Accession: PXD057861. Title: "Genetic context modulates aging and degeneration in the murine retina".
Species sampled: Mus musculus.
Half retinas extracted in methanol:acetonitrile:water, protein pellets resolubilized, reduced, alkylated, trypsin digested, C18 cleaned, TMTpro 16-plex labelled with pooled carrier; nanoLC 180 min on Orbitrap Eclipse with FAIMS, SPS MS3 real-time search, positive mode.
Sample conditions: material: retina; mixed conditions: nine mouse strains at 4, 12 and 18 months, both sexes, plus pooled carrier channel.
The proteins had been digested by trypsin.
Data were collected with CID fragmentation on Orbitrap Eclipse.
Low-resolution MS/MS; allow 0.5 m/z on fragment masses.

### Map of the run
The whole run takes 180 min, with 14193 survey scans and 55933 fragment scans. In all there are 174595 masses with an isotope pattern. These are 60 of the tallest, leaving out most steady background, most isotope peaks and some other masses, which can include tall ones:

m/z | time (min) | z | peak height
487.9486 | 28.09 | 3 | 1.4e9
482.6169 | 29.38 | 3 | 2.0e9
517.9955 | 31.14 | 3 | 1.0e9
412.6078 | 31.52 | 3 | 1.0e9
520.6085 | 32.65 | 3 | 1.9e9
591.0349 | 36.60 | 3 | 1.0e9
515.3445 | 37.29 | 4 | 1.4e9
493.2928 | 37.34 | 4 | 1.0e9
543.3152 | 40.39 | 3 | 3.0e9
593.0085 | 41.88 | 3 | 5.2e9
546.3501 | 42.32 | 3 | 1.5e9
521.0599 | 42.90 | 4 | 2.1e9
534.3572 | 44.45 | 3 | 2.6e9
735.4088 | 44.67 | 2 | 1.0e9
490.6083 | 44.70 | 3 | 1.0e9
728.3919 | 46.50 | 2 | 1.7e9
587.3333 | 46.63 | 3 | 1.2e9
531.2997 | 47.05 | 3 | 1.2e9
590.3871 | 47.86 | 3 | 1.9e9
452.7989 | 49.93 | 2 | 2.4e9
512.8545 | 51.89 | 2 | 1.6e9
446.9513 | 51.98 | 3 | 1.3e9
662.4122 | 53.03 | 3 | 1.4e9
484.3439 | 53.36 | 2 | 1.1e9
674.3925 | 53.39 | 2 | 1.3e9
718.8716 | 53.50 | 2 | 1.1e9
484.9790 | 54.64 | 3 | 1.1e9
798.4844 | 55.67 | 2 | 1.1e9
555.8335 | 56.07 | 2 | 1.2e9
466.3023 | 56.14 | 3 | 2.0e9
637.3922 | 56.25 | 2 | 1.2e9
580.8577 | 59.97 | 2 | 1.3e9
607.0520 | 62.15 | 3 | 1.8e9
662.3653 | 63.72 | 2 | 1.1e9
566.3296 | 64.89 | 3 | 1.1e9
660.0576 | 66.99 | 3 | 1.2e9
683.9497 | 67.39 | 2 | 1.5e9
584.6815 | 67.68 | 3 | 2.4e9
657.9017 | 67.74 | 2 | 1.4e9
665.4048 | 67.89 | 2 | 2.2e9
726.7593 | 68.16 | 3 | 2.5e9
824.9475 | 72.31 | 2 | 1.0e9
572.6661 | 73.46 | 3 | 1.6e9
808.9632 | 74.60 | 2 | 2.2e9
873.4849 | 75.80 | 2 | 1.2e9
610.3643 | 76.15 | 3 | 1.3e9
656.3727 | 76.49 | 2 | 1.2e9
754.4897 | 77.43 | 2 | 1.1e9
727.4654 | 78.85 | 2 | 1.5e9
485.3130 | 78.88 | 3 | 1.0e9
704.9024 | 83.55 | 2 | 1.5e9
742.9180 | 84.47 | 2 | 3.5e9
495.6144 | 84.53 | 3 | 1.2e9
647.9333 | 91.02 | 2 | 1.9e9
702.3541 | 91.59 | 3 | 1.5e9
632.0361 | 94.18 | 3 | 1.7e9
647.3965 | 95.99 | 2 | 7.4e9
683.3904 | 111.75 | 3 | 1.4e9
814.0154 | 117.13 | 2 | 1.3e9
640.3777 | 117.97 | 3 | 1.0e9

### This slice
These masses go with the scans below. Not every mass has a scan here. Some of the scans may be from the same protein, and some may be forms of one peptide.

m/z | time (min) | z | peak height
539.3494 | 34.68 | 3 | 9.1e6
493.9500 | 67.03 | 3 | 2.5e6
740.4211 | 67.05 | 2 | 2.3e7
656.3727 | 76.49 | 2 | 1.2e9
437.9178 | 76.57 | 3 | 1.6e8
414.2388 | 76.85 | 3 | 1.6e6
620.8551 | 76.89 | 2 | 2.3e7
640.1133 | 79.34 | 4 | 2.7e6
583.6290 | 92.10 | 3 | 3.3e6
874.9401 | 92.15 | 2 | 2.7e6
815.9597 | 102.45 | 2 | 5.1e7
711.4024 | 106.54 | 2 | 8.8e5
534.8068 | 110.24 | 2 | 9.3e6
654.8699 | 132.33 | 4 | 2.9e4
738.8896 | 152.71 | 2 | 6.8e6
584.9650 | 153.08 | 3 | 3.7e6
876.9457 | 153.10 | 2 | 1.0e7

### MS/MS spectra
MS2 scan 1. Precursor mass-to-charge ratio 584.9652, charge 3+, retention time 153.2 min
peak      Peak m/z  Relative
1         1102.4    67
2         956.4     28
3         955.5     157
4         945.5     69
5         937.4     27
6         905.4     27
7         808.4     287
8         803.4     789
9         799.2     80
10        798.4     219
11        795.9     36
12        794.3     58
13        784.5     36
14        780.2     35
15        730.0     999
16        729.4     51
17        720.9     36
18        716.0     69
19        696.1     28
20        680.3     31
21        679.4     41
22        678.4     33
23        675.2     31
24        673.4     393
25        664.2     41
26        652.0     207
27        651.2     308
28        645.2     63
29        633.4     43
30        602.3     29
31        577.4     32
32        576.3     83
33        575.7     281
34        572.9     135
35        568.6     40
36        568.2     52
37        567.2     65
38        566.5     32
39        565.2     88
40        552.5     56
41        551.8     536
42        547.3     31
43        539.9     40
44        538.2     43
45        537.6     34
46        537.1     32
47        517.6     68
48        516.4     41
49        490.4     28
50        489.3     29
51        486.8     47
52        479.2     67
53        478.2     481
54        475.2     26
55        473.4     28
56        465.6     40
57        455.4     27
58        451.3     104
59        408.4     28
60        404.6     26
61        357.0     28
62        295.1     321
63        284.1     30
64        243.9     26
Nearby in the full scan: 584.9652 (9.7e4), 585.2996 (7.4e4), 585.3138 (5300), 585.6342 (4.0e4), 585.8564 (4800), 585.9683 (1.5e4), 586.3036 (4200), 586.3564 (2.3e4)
Candidate: [TMTpro]-LFDQFFGEGLFE, 0.99
Fragment ions: y2+ (295.1), b5++ (478.2), b2-H2O+ (547.3), b6++ (551.8), b2+ (565.2), y5-H2O+ (576.3), y5-H2O+ 13C (577.4), y6+ (651.2), b9++ (673.4), b10++ (730.0), y7+ (798.4), y7+ 13C (799.2), b11++ (803.4), b4+ (808.4), y8+ (945.5), b5+ (955.5), b5+ 13C (956.4)

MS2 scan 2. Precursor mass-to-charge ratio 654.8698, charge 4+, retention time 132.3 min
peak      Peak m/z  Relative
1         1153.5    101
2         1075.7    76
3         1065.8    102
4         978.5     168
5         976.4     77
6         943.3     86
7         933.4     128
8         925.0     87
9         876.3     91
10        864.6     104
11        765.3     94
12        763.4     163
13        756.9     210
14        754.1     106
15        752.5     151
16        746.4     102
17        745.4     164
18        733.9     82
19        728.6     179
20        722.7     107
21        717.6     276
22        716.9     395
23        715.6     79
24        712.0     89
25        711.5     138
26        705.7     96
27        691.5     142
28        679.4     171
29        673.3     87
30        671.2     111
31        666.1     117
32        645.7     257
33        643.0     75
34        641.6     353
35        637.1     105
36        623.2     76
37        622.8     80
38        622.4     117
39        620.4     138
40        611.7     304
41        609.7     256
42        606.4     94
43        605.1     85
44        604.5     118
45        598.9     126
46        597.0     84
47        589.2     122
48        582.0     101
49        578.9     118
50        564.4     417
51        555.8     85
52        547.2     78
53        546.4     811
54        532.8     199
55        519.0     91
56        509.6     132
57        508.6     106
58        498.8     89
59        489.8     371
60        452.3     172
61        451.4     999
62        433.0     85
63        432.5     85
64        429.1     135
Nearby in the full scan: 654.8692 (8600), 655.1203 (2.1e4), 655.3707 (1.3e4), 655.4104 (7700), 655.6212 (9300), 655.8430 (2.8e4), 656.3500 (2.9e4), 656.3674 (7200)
Candidate: [TMTpro]-VIEAFNIDSNTGWISTLK[TMTpro], 0.99
Fragment ions: y1+ (451.4), y1+ 13C (452.3), b6++ (489.8), y2-H2O+ (546.4), y2+ (564.4), y4+ (752.5), y11++ (763.4), b15++ (976.4), b6+ (978.5)

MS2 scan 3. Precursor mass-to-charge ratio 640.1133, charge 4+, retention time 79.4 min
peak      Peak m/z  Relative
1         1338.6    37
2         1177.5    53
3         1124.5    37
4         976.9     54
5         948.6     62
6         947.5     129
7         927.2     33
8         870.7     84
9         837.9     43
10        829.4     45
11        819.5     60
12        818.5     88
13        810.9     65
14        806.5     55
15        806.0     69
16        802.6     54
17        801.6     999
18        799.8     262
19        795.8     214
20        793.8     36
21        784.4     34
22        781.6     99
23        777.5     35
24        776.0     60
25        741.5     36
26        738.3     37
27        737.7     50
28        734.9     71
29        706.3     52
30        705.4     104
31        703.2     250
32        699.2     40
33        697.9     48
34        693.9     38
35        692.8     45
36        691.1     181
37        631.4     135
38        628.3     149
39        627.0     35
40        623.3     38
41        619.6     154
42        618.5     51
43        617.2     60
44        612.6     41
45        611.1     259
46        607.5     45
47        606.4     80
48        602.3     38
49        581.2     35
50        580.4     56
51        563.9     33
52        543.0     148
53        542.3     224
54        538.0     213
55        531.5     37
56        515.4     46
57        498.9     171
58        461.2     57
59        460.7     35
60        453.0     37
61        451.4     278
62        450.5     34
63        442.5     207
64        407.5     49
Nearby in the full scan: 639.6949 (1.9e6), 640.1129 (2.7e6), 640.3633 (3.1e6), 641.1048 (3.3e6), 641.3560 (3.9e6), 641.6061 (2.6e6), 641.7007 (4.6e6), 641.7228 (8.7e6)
Candidate: [TMTpro]-WDVLETEC[Carbamidomethyl]HSLK[TMTpro]K[TMTpro], 0.99
Fragment ions: y2++ (442.5), y1+ (451.4), y3++ (498.9), y8+++ (538.0), y4++ (542.3), b2+ (606.4), y5++ (611.1), y6++ (691.1), b12+++ (703.2), b3+ (705.4), b3+ 13C (706.3), b10++ (781.6), b4-NH3+ (801.6), b4-NH3+ 13C (802.6), y8++ (806.0), b4+ (818.5), b4+ 13C (819.5), b11++ (837.9), y9++ (870.7), y10++ (927.2), b5+ (947.5), b5+ 13C (948.6)

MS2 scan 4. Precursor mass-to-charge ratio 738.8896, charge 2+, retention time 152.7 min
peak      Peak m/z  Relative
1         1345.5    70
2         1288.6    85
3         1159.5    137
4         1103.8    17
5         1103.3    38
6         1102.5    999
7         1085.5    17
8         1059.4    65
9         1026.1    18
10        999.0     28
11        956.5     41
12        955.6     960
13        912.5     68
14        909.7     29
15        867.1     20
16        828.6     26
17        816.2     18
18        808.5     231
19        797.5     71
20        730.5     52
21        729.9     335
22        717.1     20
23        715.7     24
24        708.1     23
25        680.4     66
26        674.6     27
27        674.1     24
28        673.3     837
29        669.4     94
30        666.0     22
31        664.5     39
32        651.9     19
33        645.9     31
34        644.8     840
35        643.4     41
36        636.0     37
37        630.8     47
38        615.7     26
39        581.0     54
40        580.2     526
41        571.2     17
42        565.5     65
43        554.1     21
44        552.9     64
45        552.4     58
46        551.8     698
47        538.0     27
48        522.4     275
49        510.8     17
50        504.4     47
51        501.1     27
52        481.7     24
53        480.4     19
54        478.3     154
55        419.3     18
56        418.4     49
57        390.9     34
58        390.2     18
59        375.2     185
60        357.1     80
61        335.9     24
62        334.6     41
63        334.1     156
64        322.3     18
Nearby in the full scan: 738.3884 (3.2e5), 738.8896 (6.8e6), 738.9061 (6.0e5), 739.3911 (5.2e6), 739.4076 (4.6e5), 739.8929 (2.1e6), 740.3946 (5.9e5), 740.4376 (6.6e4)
Relative to scan 1, this peptide measures about 276.11 Da lighter. Shared peaks include that scan's b2+, b4+ and b5+. Moved by the same mass: that scan's y6+ to 375.2 (y4+ here), y7+ to 522.4 (y5+ here), y8+ to 669.4 (y6+ here).
Candidate: [TMTpro]-LFDQFFGEGL, 0.99
Fragment ions: y4+ (375.2), b1+ (418.4), b1+ 13C (419.3), y5-H2O+ (504.4), y5+ (522.4), b2+ (565.5), y6+ (669.4), b3+ (680.4), precursor-H2O++ (729.9), y7+ (797.5), b4+ (808.5), y8+ (912.5), b5+ (955.6), b5+ 13C (956.5), y9+ (1059.4), b6+ (1102.5), b6+ 13C (1103.3), b7+ (1159.5), b8+ (1288.6), b9+ (1345.5)

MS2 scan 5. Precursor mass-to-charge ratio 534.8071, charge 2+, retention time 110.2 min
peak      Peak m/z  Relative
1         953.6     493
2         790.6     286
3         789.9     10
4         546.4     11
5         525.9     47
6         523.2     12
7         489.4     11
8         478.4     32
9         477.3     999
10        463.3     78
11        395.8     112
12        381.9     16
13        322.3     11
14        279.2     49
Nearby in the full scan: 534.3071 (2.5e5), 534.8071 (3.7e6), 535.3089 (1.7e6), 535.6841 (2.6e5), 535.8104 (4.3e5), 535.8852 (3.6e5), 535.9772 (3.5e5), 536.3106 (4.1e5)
Candidate: [TMTpro]-ALGPFYP, 0.99
Fragment ions: y2+ (279.2), b2+ (489.4), precursor-H2O++ (525.9), b3+ (546.4), b5+ (790.6), b6+ (953.6)

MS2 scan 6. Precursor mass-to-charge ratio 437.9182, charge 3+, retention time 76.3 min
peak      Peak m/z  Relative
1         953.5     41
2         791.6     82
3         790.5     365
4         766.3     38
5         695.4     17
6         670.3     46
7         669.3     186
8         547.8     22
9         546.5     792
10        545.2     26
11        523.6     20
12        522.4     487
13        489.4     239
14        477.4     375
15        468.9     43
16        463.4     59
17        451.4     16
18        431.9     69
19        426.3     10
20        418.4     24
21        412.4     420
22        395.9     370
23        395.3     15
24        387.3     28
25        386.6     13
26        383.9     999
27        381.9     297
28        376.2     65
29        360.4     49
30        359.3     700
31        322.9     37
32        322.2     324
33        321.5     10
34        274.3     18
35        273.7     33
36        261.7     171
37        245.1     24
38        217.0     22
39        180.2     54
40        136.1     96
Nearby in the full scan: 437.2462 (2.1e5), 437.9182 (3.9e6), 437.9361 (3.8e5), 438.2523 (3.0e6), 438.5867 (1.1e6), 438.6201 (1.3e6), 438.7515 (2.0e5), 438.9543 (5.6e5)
Relative to scan 5, this peptide measures about 243.13 Da heavier. Shared peaks include that scan's b2+, b3+, b5+ and b6+. Moved by the same mass: scan 5's y2+ to 522.4 (y4+ here).
Candidate: [TMTpro]-ALGPFYPSR, 0.99
Fragment ions: imm. Y (136.1), y3++ (180.2), y4++ (261.7), b4++ (322.2), y3+ (359.3), y3+ 13C (360.4), b1+ (376.2), y6++ (383.9), b5++ (395.9), y7++ (412.4), b6++ (477.4), b2+ (489.4), y4+ (522.4), b3+ (546.5), y5+ (669.3), y5+ 13C (670.3), y6+ (766.3), b5+ (790.5), b5+ 13C (791.6), b6+ (953.5)

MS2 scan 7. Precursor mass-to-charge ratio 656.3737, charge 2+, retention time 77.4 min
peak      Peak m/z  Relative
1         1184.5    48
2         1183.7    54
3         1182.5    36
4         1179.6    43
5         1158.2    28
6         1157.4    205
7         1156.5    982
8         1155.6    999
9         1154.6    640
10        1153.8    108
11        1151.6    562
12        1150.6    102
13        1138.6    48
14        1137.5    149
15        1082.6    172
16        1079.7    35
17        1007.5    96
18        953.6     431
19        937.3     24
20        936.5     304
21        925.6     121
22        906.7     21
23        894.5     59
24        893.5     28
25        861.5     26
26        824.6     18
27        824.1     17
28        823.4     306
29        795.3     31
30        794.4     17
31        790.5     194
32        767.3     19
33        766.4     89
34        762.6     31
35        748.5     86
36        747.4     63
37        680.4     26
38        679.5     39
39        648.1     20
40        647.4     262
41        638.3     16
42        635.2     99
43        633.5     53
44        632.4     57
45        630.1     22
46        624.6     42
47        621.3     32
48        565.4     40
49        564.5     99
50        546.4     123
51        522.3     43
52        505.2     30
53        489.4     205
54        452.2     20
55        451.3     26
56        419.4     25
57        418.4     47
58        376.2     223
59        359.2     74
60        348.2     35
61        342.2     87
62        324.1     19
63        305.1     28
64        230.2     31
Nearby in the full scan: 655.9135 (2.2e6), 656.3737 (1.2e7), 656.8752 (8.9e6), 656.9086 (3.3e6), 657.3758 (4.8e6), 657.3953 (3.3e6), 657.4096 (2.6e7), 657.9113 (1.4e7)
Same neutral mass as scan 6, in a different charge state. Recurring here: that scan's b1+, b2+, b3+, b5+, b6+, y3+, y4+ and y6+.
Candidate: [TMTpro]-ALGPFYPSR, 0.99
Fragment ions: y3-NH3+ (342.2), a1+ (348.2), y3+ (359.2), b1+ (376.2), b2+ (489.4), y4-NH3+ (505.2), y4+ (522.3), b3+ (546.4), precursor-H2O++ (647.4), y6-H2O+ (748.5), a5+ (762.6), y6+ (766.4), y6+ 13C (767.3), b5+ (790.5), y7+ (823.4), a6+ (925.6), y8+ (936.5), b6+ (953.6), b8+ (1137.5), b8+ 13C (1138.6)

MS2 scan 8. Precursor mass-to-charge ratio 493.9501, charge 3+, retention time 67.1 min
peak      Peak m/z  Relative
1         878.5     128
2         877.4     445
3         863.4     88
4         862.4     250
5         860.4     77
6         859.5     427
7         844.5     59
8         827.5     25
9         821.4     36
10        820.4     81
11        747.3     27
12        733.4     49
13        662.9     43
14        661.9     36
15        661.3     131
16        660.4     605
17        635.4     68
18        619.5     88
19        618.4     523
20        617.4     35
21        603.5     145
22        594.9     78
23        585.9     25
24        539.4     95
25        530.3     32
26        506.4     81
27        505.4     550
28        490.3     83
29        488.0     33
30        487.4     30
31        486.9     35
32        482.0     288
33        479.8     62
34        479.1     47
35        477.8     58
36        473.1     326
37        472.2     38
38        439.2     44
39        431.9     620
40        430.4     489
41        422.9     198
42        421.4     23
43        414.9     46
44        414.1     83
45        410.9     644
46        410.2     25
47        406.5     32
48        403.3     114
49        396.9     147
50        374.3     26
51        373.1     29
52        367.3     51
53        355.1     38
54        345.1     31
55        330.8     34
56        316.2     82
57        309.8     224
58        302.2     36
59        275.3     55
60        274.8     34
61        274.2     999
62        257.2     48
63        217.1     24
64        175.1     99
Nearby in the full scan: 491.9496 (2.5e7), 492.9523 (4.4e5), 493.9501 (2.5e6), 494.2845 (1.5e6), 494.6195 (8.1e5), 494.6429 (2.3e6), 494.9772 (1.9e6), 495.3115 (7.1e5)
Candidate: [TMTpro]-TVLDSGISEVR, 0.99
Fragment ions: y1+ (175.1), y2+ (274.2), y5++ (302.2), b3++ (309.8), y6++ (330.8), y3+ (403.3), b5++ (410.9), y8-H2O++ (422.9), b6-H2O++ (430.4), y8++ (431.9), b6++ (439.2), y4+ (490.3), b2+ (505.4), b2+ 13C (506.4), b8++ (539.4), y5+ (603.5), b3+ (618.4), b3+ 13C (619.5), y6+ (660.4), y6+ 13C (661.3), b4+ (733.4), y7+ (747.3), b5+ (820.4), b5+ 13C (821.4), y8-H2O+ (844.5), b6-H2O+ (859.5), b6-H2O+ 13C (860.4), y8+ (862.4), y8+ 13C (863.4), b6+ (877.4), b6+ 13C (878.5)

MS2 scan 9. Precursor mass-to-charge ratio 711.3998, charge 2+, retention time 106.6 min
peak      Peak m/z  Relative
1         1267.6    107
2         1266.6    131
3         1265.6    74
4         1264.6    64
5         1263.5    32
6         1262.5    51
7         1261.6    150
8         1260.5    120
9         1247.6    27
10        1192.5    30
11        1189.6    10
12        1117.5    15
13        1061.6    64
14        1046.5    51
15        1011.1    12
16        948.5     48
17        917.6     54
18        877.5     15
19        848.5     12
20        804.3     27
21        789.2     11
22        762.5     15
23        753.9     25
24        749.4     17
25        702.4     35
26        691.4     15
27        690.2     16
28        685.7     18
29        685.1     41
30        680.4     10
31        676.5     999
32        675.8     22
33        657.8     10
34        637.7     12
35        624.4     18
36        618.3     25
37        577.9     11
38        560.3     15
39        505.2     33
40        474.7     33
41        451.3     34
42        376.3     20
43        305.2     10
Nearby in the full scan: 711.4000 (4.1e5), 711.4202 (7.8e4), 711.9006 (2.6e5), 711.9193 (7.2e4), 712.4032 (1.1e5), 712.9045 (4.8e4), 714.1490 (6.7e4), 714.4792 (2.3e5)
Candidate: [TMTpro]-AELMQALWR, 0.90
Fragment ions: b1+ (376.3), b2+ (505.2), b3+ (618.3), precursor-H2O++ (702.4), b4+ (749.4), y6+ (804.3), y7+ (917.6), b6+ (948.5), y8+ (1046.5), b7+ (1061.6), b8+ (1247.6)

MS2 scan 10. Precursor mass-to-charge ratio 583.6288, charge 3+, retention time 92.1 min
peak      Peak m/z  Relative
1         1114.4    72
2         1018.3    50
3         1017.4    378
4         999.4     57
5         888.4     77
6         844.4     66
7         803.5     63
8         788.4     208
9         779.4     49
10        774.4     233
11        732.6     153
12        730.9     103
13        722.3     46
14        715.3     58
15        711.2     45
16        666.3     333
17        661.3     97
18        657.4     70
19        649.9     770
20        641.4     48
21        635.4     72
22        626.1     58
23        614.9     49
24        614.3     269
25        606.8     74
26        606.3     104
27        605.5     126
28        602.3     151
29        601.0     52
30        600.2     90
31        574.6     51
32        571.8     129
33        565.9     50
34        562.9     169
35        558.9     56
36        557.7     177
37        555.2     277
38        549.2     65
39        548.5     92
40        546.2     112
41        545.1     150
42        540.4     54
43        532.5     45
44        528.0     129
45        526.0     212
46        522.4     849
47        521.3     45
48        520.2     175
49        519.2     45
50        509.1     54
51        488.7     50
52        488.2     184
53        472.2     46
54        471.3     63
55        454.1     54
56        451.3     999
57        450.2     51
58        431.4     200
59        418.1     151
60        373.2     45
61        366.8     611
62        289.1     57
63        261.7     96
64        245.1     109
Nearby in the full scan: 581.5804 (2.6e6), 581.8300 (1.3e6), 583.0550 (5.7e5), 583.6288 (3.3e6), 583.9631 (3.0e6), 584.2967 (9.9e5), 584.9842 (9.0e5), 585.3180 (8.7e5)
Candidate: [Acetyl]-MDEQDLNEPLAK[TMTpro], 0.99
Fragment ions: y2++ (261.7), b2+ (289.1), y4++ (366.8), b3+ (418.1), y5++ (431.4), y1+ (451.3), y6++ (488.2), y2+ (522.4), y7++ (545.1), b9++ (557.7), y8++ (602.3), b10-H2O++ (605.5), b10++ (614.3), y3+ (635.4), b11++ (649.9), y9-H2O++ (657.4), b5+ (661.3), y9++ (666.3), y10++ (730.9), y4+ (732.6), b6+ (774.4), y11++ (788.4), b7+ (888.4), b8-H2O+ (999.4), b8+ (1017.4), b8+ 13C (1018.3), b9+ (1114.4)

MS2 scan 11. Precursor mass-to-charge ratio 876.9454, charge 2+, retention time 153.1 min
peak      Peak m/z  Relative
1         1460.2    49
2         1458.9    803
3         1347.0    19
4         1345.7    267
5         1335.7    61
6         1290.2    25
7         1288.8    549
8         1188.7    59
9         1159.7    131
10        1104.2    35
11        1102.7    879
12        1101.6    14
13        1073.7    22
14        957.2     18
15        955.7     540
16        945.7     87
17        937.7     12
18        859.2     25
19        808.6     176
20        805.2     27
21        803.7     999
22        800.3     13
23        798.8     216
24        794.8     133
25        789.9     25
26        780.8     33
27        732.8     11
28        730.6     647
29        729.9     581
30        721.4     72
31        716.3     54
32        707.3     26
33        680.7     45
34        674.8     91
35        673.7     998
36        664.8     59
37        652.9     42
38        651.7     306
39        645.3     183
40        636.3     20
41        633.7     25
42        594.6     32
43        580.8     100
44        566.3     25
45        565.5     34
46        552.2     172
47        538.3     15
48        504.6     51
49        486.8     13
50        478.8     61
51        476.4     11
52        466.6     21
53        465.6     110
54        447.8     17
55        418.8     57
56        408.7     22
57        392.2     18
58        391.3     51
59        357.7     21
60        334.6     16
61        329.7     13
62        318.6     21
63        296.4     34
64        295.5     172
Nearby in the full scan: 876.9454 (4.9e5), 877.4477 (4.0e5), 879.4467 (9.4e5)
Same neutral mass as scan 1, at another charge and at about the same time. Shared peaks include that scan's b2+, b4+, b5+, y2+, y6+, y7+ and y8+.
Candidate: [TMTpro]-LFDQFFGEGLFE, 0.99
Fragment ions: y2+ (295.5), y4+ (465.6), y4+ 13C (466.6), b2+ (565.5), y5+ (594.6), y6+ (651.7), b3+ (680.7), y7+ (798.8), b4+ (808.6), y8+ (945.7), b5+ (955.7), y9+ (1073.7), b6+ (1102.7), b7+ (1159.7), y10+ (1188.7), b8+ (1288.8), y11+ (1335.7), b9+ (1345.7), b10+ (1458.9)

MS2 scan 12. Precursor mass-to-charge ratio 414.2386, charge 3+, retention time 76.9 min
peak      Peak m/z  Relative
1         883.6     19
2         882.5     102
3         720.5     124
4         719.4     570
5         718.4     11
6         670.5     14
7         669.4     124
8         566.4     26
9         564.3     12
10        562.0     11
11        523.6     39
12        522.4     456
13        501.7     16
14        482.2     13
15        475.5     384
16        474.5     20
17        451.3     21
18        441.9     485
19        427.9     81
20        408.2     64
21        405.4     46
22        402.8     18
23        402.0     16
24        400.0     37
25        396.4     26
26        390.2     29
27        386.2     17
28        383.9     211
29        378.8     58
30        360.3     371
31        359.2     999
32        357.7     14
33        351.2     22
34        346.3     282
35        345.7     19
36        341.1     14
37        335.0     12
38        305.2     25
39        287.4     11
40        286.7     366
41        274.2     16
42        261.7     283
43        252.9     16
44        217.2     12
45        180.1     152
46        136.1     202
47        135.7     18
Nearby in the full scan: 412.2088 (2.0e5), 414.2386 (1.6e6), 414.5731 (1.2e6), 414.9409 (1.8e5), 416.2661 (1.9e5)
Against scan 6, the neutral mass is about 71.04 Da lighter. Recurring here: that scan's y3+, y3++, y4+, y4++, y5+ and y6++. Shifted by that mass, divided by the ion's charge: scan 6's b3+ to 475.5 (b2+ here), b5+ to 719.4 (b4+ here), b6+ to 882.5 (b5+ here), b6++ to 441.9 (b5++ here).
Candidate: [TMTpro]-LGPFYPSR, 0.99
Fragment ions: imm. Y (136.1), y3++ (180.1), y4++ (261.7), b4-H2O++ (351.2), y3+ (359.2), y6++ (383.9), a1+ (390.2), precursor-H2O+++ (408.2), b5++ (441.9), b2+ (475.5), y4+ (522.4), y5+ (669.4), y5+ 13C (670.5), b4+ (719.4), b4+ 13C (720.5), b5+ (882.5), b5+ 13C (883.6)

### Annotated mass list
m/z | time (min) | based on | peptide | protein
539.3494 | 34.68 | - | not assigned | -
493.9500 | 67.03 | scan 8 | [TMTpro]-TVLDSGISEVR | a variant or close relative of Cryaa
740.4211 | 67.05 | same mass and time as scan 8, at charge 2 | [TMTpro]-TVLDSGISEVR | a variant or close relative of Cryaa
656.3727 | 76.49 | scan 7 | [TMTpro]-ALGPFYPSR | Cryaa
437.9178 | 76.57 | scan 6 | [TMTpro]-ALGPFYPSR | Cryaa
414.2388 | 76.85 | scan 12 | [TMTpro]-LGPFYPSR | Cryaa
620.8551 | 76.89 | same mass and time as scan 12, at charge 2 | [TMTpro]-LGPFYPSR | Cryaa
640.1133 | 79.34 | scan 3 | [TMTpro]-WDVLETEC[Carbamidomethyl]HSLK[TMTpro]K[TMTpro] | Slmap
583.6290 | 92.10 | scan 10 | [Acetyl]-MDEQDLNEPLAK[TMTpro] | Slmap
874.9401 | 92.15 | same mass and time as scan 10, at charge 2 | [Acetyl]-MDEQDLNEPLAK[TMTpro] | Slmap
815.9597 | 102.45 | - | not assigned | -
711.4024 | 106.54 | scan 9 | [TMTpro]-AELMQALWR | Trrap
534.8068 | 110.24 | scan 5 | [TMTpro]-ALGPFYP | Cryaa
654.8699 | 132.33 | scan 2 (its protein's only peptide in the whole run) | [TMTpro]-VIEAFNIDSNTGWISTLK[TMTpro] | Fat3 (rests on one peptide)
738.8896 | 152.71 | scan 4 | [TMTpro]-LFDQFFGEGL | Cryaa
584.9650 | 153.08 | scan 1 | [TMTpro]-LFDQFFGEGLFE | Cryaa
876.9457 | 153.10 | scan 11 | [TMTpro]-LFDQFFGEGLFE | Cryaa

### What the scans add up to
- Scans 1, 4, 5, 6, 7, 8, 11 and 12: 6 peptides of Alpha-crystallin A chain (Cryaa, P24622) or of its close relatives.
- Scans 3 and 10: 2 peptides of Sarcolemmal membrane-associated protein (Slmap, Q3URD3). These scans cover residues 484-495 and 683-695 of its 845 residues.